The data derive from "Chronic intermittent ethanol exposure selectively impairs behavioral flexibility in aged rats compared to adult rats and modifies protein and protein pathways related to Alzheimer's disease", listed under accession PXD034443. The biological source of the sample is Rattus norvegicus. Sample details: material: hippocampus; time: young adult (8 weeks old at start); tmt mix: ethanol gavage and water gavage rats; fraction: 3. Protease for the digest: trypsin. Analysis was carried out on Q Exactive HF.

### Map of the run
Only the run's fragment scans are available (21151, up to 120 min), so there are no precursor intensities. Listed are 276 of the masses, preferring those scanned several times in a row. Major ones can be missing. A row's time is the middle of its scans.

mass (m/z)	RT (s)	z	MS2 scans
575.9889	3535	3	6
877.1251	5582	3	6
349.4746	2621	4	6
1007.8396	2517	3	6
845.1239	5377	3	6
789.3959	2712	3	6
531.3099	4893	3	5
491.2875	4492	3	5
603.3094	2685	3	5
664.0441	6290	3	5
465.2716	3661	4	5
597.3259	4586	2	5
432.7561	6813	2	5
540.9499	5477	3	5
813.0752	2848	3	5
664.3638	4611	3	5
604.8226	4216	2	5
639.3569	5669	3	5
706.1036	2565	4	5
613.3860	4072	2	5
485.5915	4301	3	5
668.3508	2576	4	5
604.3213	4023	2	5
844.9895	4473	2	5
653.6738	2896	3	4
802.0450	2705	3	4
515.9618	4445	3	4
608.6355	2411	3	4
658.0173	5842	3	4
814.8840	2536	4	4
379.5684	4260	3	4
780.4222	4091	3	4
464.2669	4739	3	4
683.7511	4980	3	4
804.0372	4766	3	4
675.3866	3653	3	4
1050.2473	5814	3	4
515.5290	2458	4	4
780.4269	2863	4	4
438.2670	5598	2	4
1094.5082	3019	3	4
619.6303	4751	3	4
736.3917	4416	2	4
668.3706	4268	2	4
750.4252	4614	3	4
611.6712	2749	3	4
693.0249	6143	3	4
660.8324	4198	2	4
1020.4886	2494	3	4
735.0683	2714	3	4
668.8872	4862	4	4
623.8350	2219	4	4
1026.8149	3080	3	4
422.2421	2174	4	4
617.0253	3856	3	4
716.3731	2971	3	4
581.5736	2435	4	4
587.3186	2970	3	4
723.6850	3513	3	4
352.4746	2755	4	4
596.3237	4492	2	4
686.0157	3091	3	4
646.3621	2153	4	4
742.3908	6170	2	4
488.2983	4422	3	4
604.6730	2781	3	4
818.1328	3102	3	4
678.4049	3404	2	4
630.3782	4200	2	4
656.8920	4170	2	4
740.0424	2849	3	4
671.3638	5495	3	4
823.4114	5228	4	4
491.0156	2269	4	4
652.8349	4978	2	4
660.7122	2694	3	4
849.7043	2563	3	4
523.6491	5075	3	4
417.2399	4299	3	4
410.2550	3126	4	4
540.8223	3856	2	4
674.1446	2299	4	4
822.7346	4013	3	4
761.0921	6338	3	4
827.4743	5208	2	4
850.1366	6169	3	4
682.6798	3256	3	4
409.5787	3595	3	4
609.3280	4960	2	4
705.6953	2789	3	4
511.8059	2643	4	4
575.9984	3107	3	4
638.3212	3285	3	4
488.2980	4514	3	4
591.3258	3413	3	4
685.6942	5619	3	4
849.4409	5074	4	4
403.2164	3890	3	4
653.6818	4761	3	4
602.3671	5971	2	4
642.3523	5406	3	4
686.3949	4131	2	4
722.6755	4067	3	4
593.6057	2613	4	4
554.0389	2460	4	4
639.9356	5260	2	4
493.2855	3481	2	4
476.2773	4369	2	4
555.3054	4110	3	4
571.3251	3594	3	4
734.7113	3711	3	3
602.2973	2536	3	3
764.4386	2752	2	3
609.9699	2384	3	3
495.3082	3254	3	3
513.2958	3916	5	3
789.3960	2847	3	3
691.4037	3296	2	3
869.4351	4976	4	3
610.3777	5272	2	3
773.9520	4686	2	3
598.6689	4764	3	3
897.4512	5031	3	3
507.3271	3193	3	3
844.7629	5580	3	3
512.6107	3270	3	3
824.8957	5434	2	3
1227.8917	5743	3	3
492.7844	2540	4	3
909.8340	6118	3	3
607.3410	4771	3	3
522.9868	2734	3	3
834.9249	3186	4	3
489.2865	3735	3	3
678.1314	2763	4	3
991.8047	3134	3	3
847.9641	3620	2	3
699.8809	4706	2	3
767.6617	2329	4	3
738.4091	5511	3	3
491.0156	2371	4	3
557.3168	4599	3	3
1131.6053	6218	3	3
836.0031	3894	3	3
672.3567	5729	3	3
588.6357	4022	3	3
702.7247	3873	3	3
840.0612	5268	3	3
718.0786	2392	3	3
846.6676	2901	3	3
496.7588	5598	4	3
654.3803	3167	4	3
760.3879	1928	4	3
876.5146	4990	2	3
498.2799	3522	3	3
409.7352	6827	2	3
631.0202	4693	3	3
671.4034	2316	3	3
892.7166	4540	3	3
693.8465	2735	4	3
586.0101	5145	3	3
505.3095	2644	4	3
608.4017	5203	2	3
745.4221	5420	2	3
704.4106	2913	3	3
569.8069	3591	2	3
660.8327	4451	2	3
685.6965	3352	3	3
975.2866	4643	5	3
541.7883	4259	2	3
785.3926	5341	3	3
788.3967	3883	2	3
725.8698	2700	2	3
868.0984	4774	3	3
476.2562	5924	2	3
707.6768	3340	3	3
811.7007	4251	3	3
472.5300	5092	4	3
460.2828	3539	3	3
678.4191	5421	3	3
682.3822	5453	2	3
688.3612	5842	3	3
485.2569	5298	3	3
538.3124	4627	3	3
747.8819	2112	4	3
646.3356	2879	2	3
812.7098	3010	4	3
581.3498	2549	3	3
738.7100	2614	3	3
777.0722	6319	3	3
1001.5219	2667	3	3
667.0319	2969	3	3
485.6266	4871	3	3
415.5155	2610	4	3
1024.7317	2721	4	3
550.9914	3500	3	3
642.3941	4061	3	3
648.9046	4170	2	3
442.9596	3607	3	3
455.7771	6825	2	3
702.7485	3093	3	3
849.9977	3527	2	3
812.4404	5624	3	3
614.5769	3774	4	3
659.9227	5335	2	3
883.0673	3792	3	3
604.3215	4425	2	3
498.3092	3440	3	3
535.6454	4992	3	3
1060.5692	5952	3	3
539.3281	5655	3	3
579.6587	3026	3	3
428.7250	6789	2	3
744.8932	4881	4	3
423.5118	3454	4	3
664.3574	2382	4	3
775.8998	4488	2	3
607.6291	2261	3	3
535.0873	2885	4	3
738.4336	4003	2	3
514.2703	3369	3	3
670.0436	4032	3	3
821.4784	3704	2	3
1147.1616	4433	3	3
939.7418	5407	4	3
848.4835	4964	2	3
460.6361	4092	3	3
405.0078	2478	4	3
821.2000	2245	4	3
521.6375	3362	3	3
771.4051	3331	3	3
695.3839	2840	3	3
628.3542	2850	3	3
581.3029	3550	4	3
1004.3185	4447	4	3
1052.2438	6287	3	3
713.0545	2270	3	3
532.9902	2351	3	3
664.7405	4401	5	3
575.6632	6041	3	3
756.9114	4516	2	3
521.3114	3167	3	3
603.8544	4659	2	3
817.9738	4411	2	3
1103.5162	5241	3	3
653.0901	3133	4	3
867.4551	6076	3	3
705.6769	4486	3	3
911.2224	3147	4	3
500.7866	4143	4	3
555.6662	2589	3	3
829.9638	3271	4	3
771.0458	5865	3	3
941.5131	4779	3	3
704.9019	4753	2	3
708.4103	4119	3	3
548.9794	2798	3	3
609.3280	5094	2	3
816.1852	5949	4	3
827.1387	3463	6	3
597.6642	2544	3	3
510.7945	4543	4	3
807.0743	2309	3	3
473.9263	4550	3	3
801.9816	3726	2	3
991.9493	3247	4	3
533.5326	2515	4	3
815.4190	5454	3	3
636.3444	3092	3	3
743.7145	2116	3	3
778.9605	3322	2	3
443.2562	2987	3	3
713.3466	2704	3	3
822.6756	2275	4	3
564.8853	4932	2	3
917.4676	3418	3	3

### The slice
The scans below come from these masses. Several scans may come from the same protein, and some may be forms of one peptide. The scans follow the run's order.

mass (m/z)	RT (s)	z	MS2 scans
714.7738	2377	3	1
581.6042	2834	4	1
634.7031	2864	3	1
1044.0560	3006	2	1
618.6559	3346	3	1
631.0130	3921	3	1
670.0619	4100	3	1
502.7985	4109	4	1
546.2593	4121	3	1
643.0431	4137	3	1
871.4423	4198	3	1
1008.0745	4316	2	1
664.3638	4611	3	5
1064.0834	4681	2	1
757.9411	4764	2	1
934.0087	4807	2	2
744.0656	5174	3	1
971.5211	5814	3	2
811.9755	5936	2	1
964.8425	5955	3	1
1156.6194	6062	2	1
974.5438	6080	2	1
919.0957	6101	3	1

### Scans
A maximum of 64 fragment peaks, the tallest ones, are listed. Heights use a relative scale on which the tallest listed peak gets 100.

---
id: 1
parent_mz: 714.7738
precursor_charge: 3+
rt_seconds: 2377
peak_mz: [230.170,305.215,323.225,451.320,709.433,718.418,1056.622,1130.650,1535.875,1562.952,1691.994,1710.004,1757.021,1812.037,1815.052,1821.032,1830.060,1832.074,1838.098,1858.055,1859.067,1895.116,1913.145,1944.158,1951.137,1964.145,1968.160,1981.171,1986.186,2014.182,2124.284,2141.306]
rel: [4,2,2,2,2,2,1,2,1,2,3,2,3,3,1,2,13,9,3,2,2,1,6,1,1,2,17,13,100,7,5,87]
Ion assignments: cleaved tag (305.22); y1 (451.32); b3 (718.42); b7 (1130.65); b8 (1562.95); b9 (1691.99)
Leading candidate: [+304.2071]-RQEIVAEK[+304.2071]EK[+304.2071]
Chance of being right: 90%
Other possibilities: none
Source protein: Coronin (Coro1c, A6J220)

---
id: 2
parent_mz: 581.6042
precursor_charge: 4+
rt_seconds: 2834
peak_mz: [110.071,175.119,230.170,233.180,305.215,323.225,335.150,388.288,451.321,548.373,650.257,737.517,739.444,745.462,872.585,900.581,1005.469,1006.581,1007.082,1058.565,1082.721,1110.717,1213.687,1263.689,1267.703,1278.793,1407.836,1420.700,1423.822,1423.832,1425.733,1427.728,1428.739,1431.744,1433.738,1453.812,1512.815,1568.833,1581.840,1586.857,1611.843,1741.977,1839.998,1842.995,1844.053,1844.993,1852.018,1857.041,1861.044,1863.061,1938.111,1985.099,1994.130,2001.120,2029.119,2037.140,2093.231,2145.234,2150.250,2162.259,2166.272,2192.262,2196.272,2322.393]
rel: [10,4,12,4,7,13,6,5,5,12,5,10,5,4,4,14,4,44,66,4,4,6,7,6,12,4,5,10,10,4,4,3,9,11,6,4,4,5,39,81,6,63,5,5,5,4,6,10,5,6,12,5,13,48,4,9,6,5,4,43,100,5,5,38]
Ion assignments: no ion series assigned
Leading candidate: not identified

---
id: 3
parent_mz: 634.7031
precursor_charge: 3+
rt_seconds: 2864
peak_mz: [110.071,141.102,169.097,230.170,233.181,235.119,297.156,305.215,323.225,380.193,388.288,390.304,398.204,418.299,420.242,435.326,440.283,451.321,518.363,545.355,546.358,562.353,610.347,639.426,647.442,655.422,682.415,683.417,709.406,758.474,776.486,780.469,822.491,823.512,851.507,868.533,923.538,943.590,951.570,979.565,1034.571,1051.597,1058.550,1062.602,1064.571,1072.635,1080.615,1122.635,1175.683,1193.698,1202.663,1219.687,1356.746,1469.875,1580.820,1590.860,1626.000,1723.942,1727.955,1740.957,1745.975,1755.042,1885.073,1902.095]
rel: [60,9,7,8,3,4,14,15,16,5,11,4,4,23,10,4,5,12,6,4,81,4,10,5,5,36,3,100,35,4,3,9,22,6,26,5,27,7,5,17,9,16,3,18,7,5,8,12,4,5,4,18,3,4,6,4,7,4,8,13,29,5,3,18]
Ion assignments: immonium H (110.07); int(PA-28) (141.10); int(PA) (169.10); int(HP) (235.12); int(PAQ) (297.16); cleaved tag (305.22); a1 (390.30); int(PAQT) (398.20); b1 (418.30); a2 (518.36); b2 (546.36); int(K[+304.2071]E) (562.35); y8(2+) (610.35); int(TLK[+304.2071]) (647.44); a3 (655.42); b3 (683.42); y3 (709.41); int(TLK[+304.2071]E) (776.49); b4 (780.47); y4 (822.49); a5 (823.51); b5 (851.51); y5 (923.54); int(PAQTLK[+304.2071]) (943.59); a6 (951.57); b6 (979.57); y6-17 (1034.57); y6 (1051.60); b7-18 (1062.60); b7 (1080.62); y7 (1122.64); b8-18 (1175.68); b8 (1193.70); y8-17 (1202.66); y8 (1219.69); y9 (1356.75); b9 (1626.00); b10 (1755.04); parent (1902.10)
Leading candidate: [+304.2071]-LQHPAQTLK[+304.2071]EE
Chance of being right: 99%
Other possibilities: none
Source protein: Major facilitator superfamily domain-containing protein 10 (Mfsd10, A0A8I5ZZQ6)

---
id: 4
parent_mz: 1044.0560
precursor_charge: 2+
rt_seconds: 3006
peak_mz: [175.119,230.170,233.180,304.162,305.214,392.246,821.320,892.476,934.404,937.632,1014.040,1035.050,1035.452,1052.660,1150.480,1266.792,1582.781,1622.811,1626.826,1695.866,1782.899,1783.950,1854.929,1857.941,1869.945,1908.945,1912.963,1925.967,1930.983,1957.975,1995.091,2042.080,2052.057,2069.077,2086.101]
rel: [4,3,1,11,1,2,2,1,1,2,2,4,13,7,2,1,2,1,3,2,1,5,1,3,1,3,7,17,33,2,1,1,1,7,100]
Ion assignments: y1 (175.12); y2 (304.16); cleaved tag (305.21); b1 (392.25); y6 (821.32); b10(2+) (892.48); y7 (934.40); b3 (937.63); parent-18(2+) (1035.05); y8 (1035.45); b4 (1052.66); y9 (1150.48); b6 (1266.79); y10 (1582.78); y11 (1695.87); b10 (1783.95)
Leading candidate: [+304.2071]-SIK[+304.2071]DTIC[+57.0215]NQDER
Chance of being right: 99%
Other possibilities: none
Source protein: Coronin (Coro1c, A6J220)

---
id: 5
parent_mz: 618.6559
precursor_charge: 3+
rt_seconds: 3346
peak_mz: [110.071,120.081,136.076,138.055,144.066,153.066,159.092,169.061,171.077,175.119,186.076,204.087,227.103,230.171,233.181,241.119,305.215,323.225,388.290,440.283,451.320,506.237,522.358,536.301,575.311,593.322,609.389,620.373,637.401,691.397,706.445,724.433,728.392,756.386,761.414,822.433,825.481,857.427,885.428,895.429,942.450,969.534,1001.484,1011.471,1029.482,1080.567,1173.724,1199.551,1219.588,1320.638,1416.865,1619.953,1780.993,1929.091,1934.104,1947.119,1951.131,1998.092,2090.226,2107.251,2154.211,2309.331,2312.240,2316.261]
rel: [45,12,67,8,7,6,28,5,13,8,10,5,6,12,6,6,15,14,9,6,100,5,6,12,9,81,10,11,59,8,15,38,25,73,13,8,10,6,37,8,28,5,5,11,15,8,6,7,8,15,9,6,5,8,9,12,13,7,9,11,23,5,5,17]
Ion assignments: immonium Y (136.08); immonium W (159.09); cleaved tag (305.22); y1 (451.32); b3 (536.30); b4-18 (575.31); b4 (593.32); y2-17 (620.37); y2 (637.40); y3 (724.43); a5 (728.39); b5 (756.39); y4 (825.48); b6 (885.43); b7 (942.45); y6 (969.53); a8 (1001.48); b8-18 (1011.47); b8 (1029.48); y7-18 (1080.57); b10-18 (1199.55)
Leading candidate: [+304.2071]-SGSGYEGSTSWK[+304.2071]
Chance of being right: 99%
Other possibilities: none
Source protein: C-type lectin domain family 2 member L (Clec2l, Q0ZCA7)

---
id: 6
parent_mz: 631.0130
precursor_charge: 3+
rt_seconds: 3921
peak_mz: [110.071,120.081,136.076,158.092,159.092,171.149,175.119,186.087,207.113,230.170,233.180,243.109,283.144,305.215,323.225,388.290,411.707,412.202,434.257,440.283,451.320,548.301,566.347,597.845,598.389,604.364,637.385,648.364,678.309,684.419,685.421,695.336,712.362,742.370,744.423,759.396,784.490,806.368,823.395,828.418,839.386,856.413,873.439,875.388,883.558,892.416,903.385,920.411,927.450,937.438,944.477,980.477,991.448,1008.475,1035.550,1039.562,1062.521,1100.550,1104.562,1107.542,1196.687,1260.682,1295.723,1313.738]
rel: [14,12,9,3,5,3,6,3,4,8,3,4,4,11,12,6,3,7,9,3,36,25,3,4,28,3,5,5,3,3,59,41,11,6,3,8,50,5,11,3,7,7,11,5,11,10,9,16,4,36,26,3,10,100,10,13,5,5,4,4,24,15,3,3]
Ion assignments: immonium F (120.08); int(NA-28) (158.09); int(NA) (186.09); int(QN) (243.11); cleaved tag (305.22); b1 (434.26); y1 (451.32); b2 (548.30); y2 (598.39); b3-17 (678.31); y3 (685.42); b3 (695.34); b4-64 (759.40); y4 (784.49); b4-17 (806.37); b4 (823.40); b5-64 (873.44); y5 (883.56); b5-17 (920.41); b5 (937.44); b6-64 (944.48); a6 (980.48); b6-17 (991.45); b6 (1008.48); b7 (1107.54); y8 (1196.69)
Leading candidate: [+304.2071]-ENM[+15.9949]QNAVVSFK[+304.2071]
Chance of being right: 99%
Other possibilities: none
Source protein: Phosphoinositide phospholipase C (Plcl2, F1M324)

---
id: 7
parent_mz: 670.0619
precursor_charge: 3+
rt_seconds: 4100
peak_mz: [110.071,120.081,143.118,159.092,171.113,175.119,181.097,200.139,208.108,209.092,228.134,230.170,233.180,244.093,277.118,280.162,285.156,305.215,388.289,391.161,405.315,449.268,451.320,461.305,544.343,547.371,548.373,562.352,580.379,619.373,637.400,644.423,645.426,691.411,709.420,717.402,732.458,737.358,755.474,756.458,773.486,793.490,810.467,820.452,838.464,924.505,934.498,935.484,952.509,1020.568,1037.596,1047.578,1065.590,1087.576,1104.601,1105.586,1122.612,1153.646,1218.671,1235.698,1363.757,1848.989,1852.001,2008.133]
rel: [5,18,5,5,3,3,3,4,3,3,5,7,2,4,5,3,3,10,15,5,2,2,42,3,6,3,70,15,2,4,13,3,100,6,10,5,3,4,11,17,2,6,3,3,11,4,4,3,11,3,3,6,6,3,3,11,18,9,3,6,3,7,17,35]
Ion assignments: immonium F (120.08); int(LG-28) (143.12); int(LG) (171.11); int(NL-28) (200.14); int(NL) (228.13); int(EN) (244.09); int(FE) (277.12); int(NLG) (285.16); cleaved tag (305.22); int(FEN) (391.16); y1 (451.32); b2-18 (544.34); y2 (548.37); b2 (562.35); int(K[+304.2071]F) (580.38); y3 (645.43); b3-18 (691.41); b3 (709.42); y4-18 (755.47); y4-17 (756.46); y4 (773.49); a4 (810.47); b4-18 (820.45); b4 (838.46); b5-18 (934.50); b5-17 (935.48); b5 (952.51); a6 (1037.60); b6-18 (1047.58); b6 (1065.59); b7-18 (1104.60); b7-17 (1105.59); b7 (1122.61); b8-17 (1218.67); b8 (1235.70); b9 (1363.76)
Leading candidate: EK[+304.2071]FENLGIQPPK[+304.2071]
Chance of being right: 99%
Other possibilities: none
Source protein: 26S proteasome regulatory subunit 6A (Psmc3, Q63569)

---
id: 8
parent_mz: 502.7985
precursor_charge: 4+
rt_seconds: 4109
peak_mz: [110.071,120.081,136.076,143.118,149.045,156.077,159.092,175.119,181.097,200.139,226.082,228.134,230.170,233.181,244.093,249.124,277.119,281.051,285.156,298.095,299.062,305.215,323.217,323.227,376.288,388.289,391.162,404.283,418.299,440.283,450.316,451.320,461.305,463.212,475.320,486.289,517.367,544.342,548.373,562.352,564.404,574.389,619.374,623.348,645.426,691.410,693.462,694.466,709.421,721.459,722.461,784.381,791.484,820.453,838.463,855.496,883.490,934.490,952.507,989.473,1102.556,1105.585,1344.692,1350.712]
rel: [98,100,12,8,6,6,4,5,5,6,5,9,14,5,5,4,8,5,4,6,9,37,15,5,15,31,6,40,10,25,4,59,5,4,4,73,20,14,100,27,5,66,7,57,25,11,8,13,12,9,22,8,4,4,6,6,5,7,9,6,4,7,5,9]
Same neutral mass as scan 7, in a different charge state and at about the same time. Shared peaks include scan 7's b2, b3, b4, b5, y1, y2 and y3.
Ion assignments: immonium F (120.08); int(NLG) (285.16); cleaved tag (305.22); y3(2+) (323.22); int(FEN) (391.16); y1 (451.32); b2-18 (544.34); y2 (548.37); b2 (562.35); y3 (645.43); b3-18 (691.41); b3 (709.42); b4-18 (820.45); b4 (838.46); b5-18 (934.49); b5 (952.51); b7-17 (1105.59)
Leading candidate: EK[+304.2071]FENLGIQPPK[+304.2071]
Chance of being right: 99%
Other possibilities: none
Source protein: 26S proteasome regulatory subunit 6A (Psmc3, Q63569)

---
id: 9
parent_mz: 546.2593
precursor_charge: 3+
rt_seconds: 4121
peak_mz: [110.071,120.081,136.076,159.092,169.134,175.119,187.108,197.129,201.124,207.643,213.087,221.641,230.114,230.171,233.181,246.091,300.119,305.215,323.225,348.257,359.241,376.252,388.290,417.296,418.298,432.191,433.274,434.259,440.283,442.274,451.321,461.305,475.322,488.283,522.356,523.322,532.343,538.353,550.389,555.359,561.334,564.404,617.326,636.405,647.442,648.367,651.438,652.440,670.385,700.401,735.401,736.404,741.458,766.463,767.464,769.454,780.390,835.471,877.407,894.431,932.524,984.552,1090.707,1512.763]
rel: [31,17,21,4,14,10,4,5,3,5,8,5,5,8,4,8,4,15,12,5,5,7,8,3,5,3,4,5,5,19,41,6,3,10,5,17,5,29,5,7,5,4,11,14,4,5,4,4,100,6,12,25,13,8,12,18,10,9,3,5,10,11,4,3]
Ion assignments: immonium Y (136.08); y1 (175.12); b2 (246.09); y3 (359.24); b4 (432.19); y4 (488.28); y5 (617.33); y6 (780.39); y7-17 (877.41); y7 (894.43)
Leading candidate: MNVSPDVNYEELAR
Chance of being right: 90%
Other possibilities: none
Source protein: 26S proteasome regulatory subunit 6A (Psmc3, Q63569)

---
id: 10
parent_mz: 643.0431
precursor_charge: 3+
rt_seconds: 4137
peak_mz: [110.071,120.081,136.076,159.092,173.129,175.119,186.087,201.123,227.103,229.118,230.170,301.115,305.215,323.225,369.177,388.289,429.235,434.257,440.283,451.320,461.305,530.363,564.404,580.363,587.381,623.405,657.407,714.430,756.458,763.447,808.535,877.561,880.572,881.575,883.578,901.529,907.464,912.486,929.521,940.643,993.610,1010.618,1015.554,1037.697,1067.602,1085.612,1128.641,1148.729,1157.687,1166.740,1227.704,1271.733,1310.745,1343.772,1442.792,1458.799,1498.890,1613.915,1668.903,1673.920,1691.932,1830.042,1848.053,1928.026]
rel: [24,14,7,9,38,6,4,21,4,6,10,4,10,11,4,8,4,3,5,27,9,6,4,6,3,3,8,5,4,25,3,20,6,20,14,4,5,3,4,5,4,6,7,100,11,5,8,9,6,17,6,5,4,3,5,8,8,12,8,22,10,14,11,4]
Ion assignments: immonium F (120.08); a2 (173.13); int(AN) (186.09); b2 (201.12); int(EP) (227.10); int(LD) (229.12); int(DAN) (301.12); cleaved tag (305.22); b4 (429.24); y1 (451.32); int(PGK[+304.2071]) (587.38); y6(2+) (657.41); y7(2+) (714.43); y3 (940.64); y4 (1037.70); y5-18 (1148.73); y5 (1166.74); b11-18 (1458.80); y8 (1498.89); y9 (1613.92)
Leading candidate: SLLDANFEPGK[+304.2071]K[+304.2071]
Chance of being right: 99%
Other possibilities: none
Source protein: Ubiquitin carboxyl-terminal hydrolase 47 (Usp47, A0A8I6A571)

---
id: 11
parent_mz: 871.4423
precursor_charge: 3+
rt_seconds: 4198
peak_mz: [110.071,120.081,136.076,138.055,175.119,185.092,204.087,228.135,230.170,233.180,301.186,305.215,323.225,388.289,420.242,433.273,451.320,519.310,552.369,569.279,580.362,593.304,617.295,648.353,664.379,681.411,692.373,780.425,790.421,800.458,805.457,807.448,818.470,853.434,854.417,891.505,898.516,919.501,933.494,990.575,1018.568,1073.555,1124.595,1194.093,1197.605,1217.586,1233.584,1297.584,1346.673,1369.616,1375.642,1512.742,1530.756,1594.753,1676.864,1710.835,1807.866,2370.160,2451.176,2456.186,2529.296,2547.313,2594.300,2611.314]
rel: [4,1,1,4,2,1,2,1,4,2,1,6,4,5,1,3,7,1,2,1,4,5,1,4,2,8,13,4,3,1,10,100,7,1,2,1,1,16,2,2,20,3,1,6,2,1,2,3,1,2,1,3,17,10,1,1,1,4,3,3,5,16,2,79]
Ion assignments: immonium H (110.07); cleaved tag (305.22); b1 (433.27); y1 (451.32); y7(2+) (569.28); y2 (580.36); b2 (593.30); a3 (664.38); y3 (681.41); b3 (692.37); y4-18 (800.46); b4 (805.46); y4 (818.47); a5 (891.51); b5 (919.50); y5 (933.49); a6 (990.58); b6 (1018.57); y7-64 (1073.56); y8-64 (1233.58); y8 (1297.58); y9-64 (1346.67); y11-64 (1530.76); y11 (1594.75); y13 (1807.87)
Leading candidate: [+304.2071]-QC[+57.0215]VINVPSLC[+57.0215]GM[+15.9949]DHTEK[+304.2071]
Chance of being right: 99%
Other possibilities: none
Source protein: Protein kinase C alpha type (Prkca, P05696)

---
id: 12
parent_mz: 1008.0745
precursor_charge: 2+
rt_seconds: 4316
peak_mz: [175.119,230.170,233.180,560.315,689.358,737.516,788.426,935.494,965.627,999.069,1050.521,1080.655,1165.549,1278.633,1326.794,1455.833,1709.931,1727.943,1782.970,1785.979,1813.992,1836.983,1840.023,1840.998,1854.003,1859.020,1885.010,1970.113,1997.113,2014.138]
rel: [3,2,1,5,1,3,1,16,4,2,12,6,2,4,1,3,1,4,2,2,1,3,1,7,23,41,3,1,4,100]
Ion assignments: y1 (175.12); y5 (560.32); y6 (689.36); b1 (737.52); y7 (788.43); y8 (935.49); b3 (965.63); parent-18(2+) (999.07); y9 (1050.52); b4 (1080.66); y10 (1165.55); y11 (1278.63); b6 (1326.79); b7 (1455.83); b10-18 (1709.93); b10 (1727.94)
Leading candidate: [+304.2071]-K[+304.2071]LDDFVETGNIR
Chance of being right: 99%
Other possibilities: none
Source protein: Lysosome membrane protein 2 (Scarb2, P27615)

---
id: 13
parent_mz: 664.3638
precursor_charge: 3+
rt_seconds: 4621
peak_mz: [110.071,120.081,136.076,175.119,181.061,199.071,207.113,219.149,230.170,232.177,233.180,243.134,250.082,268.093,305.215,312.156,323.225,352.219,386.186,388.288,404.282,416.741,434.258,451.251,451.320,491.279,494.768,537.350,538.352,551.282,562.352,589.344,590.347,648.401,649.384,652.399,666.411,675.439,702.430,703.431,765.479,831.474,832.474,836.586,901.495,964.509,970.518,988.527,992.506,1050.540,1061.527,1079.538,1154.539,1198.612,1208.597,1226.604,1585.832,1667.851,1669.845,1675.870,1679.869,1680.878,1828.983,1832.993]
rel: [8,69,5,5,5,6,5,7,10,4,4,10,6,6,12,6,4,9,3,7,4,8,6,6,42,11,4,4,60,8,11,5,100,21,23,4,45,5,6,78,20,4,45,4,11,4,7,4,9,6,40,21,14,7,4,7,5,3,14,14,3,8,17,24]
Ion assignments: immonium F (120.08); int(IE) (243.13); cleaved tag (305.22); b1 (434.26); y1 (451.32); b2 (491.28); y2 (538.35); a3 (562.35); b3 (590.35); y3-18 (648.40); y3-17 (649.38); y3 (666.41); a4 (675.44); b4 (703.43); y4 (765.48); b5 (832.47); a6 (964.51); b6 (992.51); b7-18 (1061.53); b7 (1079.54); a8 (1198.61); b8-18 (1208.60); b8 (1226.60)
Leading candidate: [+304.2071]-EGVIEC[+57.0215]SFVQSK[+304.2071]
Chance of being right: 99%
Other possibilities: none
Source protein: Malate dehydrogenase, mitochondrial (Mdh2, P04636)

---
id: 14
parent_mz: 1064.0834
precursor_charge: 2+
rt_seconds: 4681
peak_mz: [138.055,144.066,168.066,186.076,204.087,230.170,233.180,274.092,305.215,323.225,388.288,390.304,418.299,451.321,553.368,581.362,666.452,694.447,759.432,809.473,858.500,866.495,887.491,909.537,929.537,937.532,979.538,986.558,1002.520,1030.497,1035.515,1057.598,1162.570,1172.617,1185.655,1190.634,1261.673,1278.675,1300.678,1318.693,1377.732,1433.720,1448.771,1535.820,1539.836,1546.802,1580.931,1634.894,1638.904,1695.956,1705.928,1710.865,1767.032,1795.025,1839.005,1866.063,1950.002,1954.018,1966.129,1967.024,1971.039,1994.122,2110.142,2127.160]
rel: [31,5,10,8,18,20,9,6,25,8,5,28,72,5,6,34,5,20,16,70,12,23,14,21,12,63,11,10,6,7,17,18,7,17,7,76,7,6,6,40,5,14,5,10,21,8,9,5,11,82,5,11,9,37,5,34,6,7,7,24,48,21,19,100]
Ion assignments: cleaved tag (305.22); a1 (390.30); b1 (418.30); a2 (553.37); b2 (581.36); a3 (666.45); b3 (694.45); int(PNK[+304.2071]D) (759.43); b4 (809.47); int(PNK[+304.2071]DV) (858.50); b5 (866.50); a6 (909.54); int(PNK[+304.2071]DVA) (929.54); b6 (937.53); y6 (979.54); y8-18 (1172.62); y8 (1190.63); y9 (1261.67); y10-18 (1300.68); y10 (1318.69); y11 (1433.72); y12 (1546.80); b9 (1580.93); b10 (1695.96); a11 (1767.03); b11 (1795.03); b12 (1866.06); a13 (1966.13); b13 (1994.12); parent (2127.16)
Leading candidate: [+304.2071]-IYLDGAPNK[+304.2071]DVAQD
Chance of being right: 99%
Other possibilities: none
Source protein: Ubiquitin carboxyl-terminal hydrolase 47 (Usp47, A0A8I6A571)

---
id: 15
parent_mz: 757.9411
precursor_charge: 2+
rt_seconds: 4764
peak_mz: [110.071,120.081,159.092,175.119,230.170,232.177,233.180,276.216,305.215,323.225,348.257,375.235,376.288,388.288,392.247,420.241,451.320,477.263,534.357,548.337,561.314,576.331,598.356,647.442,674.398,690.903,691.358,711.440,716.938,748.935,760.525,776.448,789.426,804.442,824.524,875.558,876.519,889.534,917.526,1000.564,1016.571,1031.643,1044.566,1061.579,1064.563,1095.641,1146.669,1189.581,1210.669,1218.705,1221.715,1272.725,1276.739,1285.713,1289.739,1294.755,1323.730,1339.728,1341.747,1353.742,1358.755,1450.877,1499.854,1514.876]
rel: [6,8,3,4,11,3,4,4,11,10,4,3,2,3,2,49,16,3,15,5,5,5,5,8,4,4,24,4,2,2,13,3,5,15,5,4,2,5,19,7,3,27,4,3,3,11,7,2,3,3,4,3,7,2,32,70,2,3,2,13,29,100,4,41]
Ion assignments: no ion series assigned
Leading candidate: no reliable match

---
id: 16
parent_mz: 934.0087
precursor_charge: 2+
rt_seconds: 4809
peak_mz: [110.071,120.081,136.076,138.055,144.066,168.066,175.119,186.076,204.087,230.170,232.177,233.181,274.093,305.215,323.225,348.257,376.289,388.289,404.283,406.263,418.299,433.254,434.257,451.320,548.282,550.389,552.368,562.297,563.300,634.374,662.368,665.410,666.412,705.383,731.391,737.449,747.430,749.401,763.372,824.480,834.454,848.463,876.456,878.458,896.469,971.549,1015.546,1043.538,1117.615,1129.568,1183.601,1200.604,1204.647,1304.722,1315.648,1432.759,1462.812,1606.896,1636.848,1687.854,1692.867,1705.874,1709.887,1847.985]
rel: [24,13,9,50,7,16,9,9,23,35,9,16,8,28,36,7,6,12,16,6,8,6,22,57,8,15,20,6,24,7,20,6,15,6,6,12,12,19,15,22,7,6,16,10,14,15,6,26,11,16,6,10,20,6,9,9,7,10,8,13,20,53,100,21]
Ion assignments: immonium F (120.08); cleaved tag (305.22); a1 (406.26); b1 (434.26); y1 (451.32); y2 (552.37); b2 (563.30); a3 (634.37); b3 (662.37); y3 (666.41); b4-18 (731.39); y4 (737.45); b4 (749.40); y5 (824.48); b5-18 (878.46); b5 (896.47); y6 (971.55); a6 (1015.55); b6 (1043.54); b8-18 (1183.60); y9 (1304.72); b9 (1315.65)
Leading candidate: [+304.2071]-EEVSFFSANTK[+304.2071]
Chance of being right: 99%
Other possibilities: none
Source protein: Phosphoinositide phospholipase C (Plcl2, F1M324)

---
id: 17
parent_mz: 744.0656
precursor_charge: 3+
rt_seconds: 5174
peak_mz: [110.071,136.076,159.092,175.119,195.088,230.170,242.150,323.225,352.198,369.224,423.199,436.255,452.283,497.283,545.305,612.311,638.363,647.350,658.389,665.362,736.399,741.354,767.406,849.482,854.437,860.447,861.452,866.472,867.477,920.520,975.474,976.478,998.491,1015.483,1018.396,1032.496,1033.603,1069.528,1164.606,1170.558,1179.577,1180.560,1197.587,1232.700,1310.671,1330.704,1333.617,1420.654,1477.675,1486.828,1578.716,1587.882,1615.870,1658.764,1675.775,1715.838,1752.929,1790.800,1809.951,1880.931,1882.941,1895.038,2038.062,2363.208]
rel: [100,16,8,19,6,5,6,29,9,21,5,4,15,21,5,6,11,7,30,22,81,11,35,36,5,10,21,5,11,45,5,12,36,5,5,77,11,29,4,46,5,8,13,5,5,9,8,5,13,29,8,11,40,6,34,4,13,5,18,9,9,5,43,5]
Ion assignments: y1 (175.12); y3-17 (352.20); y3 (369.22); b1 (436.26); y5 (497.28); y6 (612.31); b3-18 (647.35); b3 (665.36); b4 (736.40); y7 (741.35); b5 (849.48); y8 (854.44); b6 (920.52); y10 (998.49); b7 (1033.60); y11 (1069.53); y12-18 (1179.58); y12-17 (1180.56); y12 (1197.59); b9 (1232.70); y13 (1310.67); b18-18 (2038.06)
Leading candidate: [+304.2071]-MTQALALQAGSLEDGAPPR
Chance of being right: 99%
Other possibilities: none
Source protein: Liprin-alpha-3 (Ppfia3, Q91Z79)

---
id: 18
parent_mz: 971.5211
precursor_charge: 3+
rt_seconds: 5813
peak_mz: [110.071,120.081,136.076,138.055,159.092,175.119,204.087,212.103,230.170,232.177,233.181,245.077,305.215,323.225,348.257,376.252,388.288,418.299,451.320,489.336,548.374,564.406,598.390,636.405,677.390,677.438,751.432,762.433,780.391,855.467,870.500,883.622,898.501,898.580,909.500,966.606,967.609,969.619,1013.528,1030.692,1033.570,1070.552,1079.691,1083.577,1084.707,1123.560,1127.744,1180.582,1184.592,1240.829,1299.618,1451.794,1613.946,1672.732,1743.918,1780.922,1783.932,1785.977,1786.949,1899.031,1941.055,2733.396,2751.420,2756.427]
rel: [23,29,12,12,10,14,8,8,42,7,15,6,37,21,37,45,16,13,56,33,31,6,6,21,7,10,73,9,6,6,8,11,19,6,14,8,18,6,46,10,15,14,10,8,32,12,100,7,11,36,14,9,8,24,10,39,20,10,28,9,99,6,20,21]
Ion assignments: immonium F (120.08); int(DE) (245.08); cleaved tag (305.22); a1 (348.26); b1 (376.25); y1 (451.32); b2 (489.34); b3 (636.41); b4 (751.43); a5 (870.50); y2 (883.62); b5 (898.50); b6 (1013.53); y3 (1030.69); b7 (1070.55); y4 (1127.74); b8 (1184.59); y5 (1240.83); b9 (1299.62); y8 (1613.95); b12 (1672.73)
Leading candidate: [+304.2071]-ALFDFN[+0.9840]GNDEEDLPFK[+304.2071]K[+304.2071]
Chance of being right: 99%
Other possibilities: none
Source protein: Adapter molecule crk (Crk, Q63768)

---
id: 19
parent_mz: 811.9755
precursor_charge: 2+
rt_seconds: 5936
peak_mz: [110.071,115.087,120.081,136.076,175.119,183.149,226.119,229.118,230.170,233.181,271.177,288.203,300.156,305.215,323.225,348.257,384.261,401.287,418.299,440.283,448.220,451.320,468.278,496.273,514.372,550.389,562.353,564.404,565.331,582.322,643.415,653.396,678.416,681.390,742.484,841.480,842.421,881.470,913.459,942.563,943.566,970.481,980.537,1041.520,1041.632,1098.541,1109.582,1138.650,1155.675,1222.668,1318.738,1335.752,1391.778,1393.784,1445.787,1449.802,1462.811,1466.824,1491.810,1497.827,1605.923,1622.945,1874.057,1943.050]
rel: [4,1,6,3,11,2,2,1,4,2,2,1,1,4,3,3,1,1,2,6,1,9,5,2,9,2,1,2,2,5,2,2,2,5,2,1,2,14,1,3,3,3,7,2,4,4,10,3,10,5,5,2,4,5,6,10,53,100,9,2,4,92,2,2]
Ion assignments: immonium Y (136.08); y1 (175.12); y2-17 (271.18); y2 (288.20); int(VEA) (300.16); cleaved tag (305.22); y3-17 (384.26); y3 (401.29); a1 (440.28); b1 (468.28); y4 (514.37); b2 (582.32); y5 (643.42); a3 (653.40); b3 (681.39); y6 (742.48); b5 (881.47); y8 (942.56); y8 M+1 (943.57); b6 (980.54); y9 (1041.63); b7 (1109.58); y10-17 (1138.65); y10 (1155.68); b8 (1222.67); b9 (1335.75); parent (1622.95)
Leading candidate: [+304.2071]-YNVEAVELLIR
Chance of being right: 99%
Other possibilities: none
Source protein: CCR4-NOT transcription complex, subunit 1 (Cnot1, G3V7M0)

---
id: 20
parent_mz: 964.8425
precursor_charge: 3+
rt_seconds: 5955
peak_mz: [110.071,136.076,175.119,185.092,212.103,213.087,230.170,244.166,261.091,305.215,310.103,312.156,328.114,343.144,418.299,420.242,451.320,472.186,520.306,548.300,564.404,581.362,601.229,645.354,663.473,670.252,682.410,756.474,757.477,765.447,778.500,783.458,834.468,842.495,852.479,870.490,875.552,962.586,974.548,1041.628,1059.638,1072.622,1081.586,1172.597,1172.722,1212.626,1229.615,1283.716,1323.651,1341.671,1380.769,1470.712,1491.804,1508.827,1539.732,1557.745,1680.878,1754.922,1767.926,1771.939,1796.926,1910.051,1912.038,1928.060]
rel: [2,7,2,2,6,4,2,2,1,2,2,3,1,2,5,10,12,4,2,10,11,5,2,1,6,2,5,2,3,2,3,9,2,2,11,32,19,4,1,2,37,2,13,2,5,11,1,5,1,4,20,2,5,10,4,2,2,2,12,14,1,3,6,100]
Ion assignments: immonium Y (136.08); int(SP) (185.09); int(PN) (212.10); int(PD) (213.09); int(ME) (261.09); cleaved tag (305.22); int(PDV) (312.16); int(PNM) (343.14); b1 (418.30); y1 (451.32); int(PNME) (472.19); y2 (564.40); b2 (581.36); int(PNMEE) (601.23); y3 (663.47); b3 (682.41); b4-18 (765.45); y4 (778.50); b4 (783.46); a5 (842.50); b5-18 (852.48); b5 (870.49); y5 (875.55); y6 (962.59); y7-18 (1041.63); y7 (1059.64); b7 (1081.59); y8 (1172.72); b8 (1212.63); y19-17(2+) (1229.62); b9-18 (1323.65); b9 (1341.67); b10 (1470.71); b11-18 (1539.73); b11 (1557.75)
Leading candidate: [+304.2071]-LYTTSPNMEESYLPSPDVLK[+304.2071]
Chance of being right: 99%
Other possibilities: none
Source protein: Phosphoinositide phospholipase C (Plcl2, F1M324)

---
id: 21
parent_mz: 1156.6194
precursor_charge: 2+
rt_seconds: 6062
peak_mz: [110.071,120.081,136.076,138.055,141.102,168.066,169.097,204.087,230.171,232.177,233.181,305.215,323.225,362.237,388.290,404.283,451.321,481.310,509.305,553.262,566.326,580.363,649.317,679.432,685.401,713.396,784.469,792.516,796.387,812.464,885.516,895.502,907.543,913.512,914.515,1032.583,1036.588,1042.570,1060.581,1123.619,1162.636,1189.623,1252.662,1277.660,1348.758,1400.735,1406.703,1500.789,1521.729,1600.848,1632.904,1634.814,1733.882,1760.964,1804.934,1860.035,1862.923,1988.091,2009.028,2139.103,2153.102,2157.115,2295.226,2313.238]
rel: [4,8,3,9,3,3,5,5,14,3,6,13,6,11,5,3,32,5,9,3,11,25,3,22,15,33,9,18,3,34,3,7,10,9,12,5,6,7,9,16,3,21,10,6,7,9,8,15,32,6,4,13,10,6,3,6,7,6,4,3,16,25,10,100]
Ion assignments: immonium F (120.08); cleaved tag (305.22); b1 (362.24); y1 (451.32); a2 (481.31); b2 (509.31); b3 (566.33); y2 (580.36); y3 (679.43); a4 (685.40); b4 (713.40); a5 (784.47); y4 (792.52); b5 (812.46); a6 (885.52); b6-18 (895.50); y5 (907.54); b6 (913.51); a7 (1032.58); y6 (1036.59); b7-18 (1042.57); b7 (1060.58); y7 (1123.62); b8 (1189.62); y8 (1252.66); y10 (1500.79)
Leading candidate: [+304.2071]-GFGFVTFESEDIVEK[+304.2071]
Chance of being right: 99%
Other possibilities: none
Source protein: RNA-binding protein Musashi homolog 1 (Msi1, Q8K3P4)

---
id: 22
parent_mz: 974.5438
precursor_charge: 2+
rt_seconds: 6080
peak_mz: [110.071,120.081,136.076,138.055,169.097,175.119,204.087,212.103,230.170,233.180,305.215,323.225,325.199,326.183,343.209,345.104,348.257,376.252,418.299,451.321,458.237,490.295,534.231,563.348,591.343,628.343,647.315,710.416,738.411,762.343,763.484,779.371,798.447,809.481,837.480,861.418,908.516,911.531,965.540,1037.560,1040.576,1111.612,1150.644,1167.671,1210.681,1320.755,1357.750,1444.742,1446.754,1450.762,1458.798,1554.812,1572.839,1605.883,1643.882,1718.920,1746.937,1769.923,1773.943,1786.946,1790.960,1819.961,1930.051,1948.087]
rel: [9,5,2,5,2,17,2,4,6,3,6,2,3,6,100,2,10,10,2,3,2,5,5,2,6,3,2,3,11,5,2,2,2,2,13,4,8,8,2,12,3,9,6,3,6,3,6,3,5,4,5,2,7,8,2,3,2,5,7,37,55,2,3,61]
Ion assignments: immonium F (120.08); int(PA) (169.10); y1 (175.12); cleaved tag (305.22); y3-18 (325.20); y3-17 (326.18); y3 (343.21); a1 (348.26); b1 (376.25); y4 (458.24); b2 (490.30); a3 (563.35); b3 (591.34); y6 (628.34); a4 (710.42); b4 (738.41); y7 (798.45); a5 (809.48); b5 (837.48); b6 (908.52); y8 (911.53); parent-18(2+) (965.54); b7 (1037.56); y9 (1040.58); y10 (1111.61); b8 (1150.64); y11 (1210.68); b9 (1320.76); y12 (1357.75); y13 (1458.80); y14 (1572.84); b12 (1605.88); parent (1948.09)
Leading candidate: [+304.2071]-ANTFVAELK[+42.0106]GLDPAR
Chance of being right: 90%
Other possibilities: none
Source protein: Malate dehydrogenase, mitochondrial (Mdh2, P04636)

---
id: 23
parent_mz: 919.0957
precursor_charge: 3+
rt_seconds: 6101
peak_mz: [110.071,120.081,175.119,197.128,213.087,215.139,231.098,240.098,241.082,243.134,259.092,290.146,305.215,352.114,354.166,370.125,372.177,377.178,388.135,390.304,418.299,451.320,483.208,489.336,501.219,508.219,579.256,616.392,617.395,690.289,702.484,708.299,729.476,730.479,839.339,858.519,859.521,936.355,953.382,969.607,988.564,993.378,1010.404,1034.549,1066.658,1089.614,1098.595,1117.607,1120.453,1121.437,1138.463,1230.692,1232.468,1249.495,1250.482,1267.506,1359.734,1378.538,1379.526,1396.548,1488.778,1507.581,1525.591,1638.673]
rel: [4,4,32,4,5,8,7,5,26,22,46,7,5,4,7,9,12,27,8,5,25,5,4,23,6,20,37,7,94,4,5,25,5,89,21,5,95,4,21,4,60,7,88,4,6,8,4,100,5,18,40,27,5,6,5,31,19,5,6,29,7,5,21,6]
Ion assignments: y1 (175.12); int(LE-28) (215.14); int(EE-28) (231.10); int(EE-18) (241.08); int(LE) (243.13); int(EE) (259.09); y2 (290.15); cleaved tag (305.22); int(LEE-18) (354.17); int(EEE-18) (370.13); int(LEE) (372.18); y3 (377.18); int(EEE) (388.14); a1 (390.30); b1 (418.30); b2 (489.34); int(LEEE) (501.22); y4 (508.22); y5 (579.26); b3 (617.40); y6-18 (690.29); a4 (702.48); y6 (708.30); b4 (730.48); y7 (839.34); b5 (859.52); y8-17 (936.36); y8 (953.38); b6 (988.56); y9-17 (993.38); y9 (1010.40); a7 (1089.61); b7 (1117.61); y10-18 (1120.45); y10-17 (1121.44); y10 (1138.46); b8 (1230.69); y11-18 (1249.50); y11-17 (1250.48); y11 (1267.51); b9 (1359.73); y12-18 (1378.54); y12-17 (1379.53); y12 (1396.55); b10 (1488.78); y13-18 (1507.58); y13 (1525.59); y14 (1638.67)
Leading candidate: [+304.2071]-IAQLEEELEEEQGNMEAMSDR
Chance of being right: 99%
Other possibilities: none
Source protein: Myosin heavy chain 11 (Myh11, A0A8I5ZNN9)

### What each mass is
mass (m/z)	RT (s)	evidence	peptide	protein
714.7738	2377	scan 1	[+304.2071]-RQEIVAEK[+304.2071]EK[+304.2071]	Coro1c
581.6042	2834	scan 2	unknown	-
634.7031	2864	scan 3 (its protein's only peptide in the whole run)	[+304.2071]-LQHPAQTLK[+304.2071]EE	Mfsd10 (rests on one peptide)
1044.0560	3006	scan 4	[+304.2071]-SIK[+304.2071]DTIC[+57.0215]NQDER	Coro1c
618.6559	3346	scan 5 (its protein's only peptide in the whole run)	[+304.2071]-SGSGYEGSTSWK[+304.2071]	Clec2l (rests on one peptide)
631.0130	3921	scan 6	[+304.2071]-ENM[+15.9949]QNAVVSFK[+304.2071]	Plcl2
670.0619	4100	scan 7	EK[+304.2071]FENLGIQPPK[+304.2071]	Psmc3
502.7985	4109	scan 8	EK[+304.2071]FENLGIQPPK[+304.2071]	Psmc3
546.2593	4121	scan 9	MNVSPDVNYEELAR	Psmc3
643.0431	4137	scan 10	SLLDANFEPGK[+304.2071]K[+304.2071]	Usp47
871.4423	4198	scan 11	[+304.2071]-QC[+57.0215]VINVPSLC[+57.0215]GM[+15.9949]DHTEK[+304.2071]	Prkca
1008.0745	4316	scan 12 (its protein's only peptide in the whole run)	[+304.2071]-K[+304.2071]LDDFVETGNIR	Scarb2 (rests on one peptide)
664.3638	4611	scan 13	[+304.2071]-EGVIEC[+57.0215]SFVQSK[+304.2071]	Mdh2
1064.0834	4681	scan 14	[+304.2071]-IYLDGAPNK[+304.2071]DVAQD	Usp47
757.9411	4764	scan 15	unknown	-
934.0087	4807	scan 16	[+304.2071]-EEVSFFSANTK[+304.2071]	Plcl2
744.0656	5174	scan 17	[+304.2071]-MTQALALQAGSLEDGAPPR	Ppfia3
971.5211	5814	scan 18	[+304.2071]-ALFDFN[+0.9840]GNDEEDLPFK[+304.2071]K[+304.2071]	Crk
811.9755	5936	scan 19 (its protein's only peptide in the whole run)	[+304.2071]-YNVEAVELLIR	Cnot1 (rests on one peptide)
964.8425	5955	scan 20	[+304.2071]-LYTTSPNMEESYLPSPDVLK[+304.2071]	Plcl2
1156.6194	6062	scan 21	[+304.2071]-GFGFVTFESEDIVEK[+304.2071]	Msi1
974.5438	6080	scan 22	[+304.2071]-ANTFVAELK[+42.0106]GLDPAR	Mdh2
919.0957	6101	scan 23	[+304.2071]-IAQLEEELEEEQGNMEAMSDR	Myh11

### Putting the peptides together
- Scans 1 and 4: 2 peptides of Coronin (Coro1c, A6J220). These scans cover residues 205-214 and 450-461 of its 474 residues.
- Scans 6, 16 and 20: 3 peptides of Phosphoinositide phospholipase C (Plcl2, F1M324). These scans cover residues 544-563, 736-746 and 936-946 of its 1128 residues.
- Scans 7, 8 and 9: 2 peptides of 26S proteasome regulatory subunit 6A (Psmc3, Q63569). These scans cover residues 210-221 and 373-386 of its 439 residues.
- Scans 10 and 14: 2 peptides of Ubiquitin carboxyl-terminal hydrolase 47 (Usp47, A0A8I6A571). These scans cover residues 111-122 and 1382-1395 of its 1395 residues.
- Scans 13 and 22: 2 peptides of Malate dehydrogenase, mitochondrial (Mdh2, P04636). These scans cover residues 177-191 and 270-281 of its 338 residues.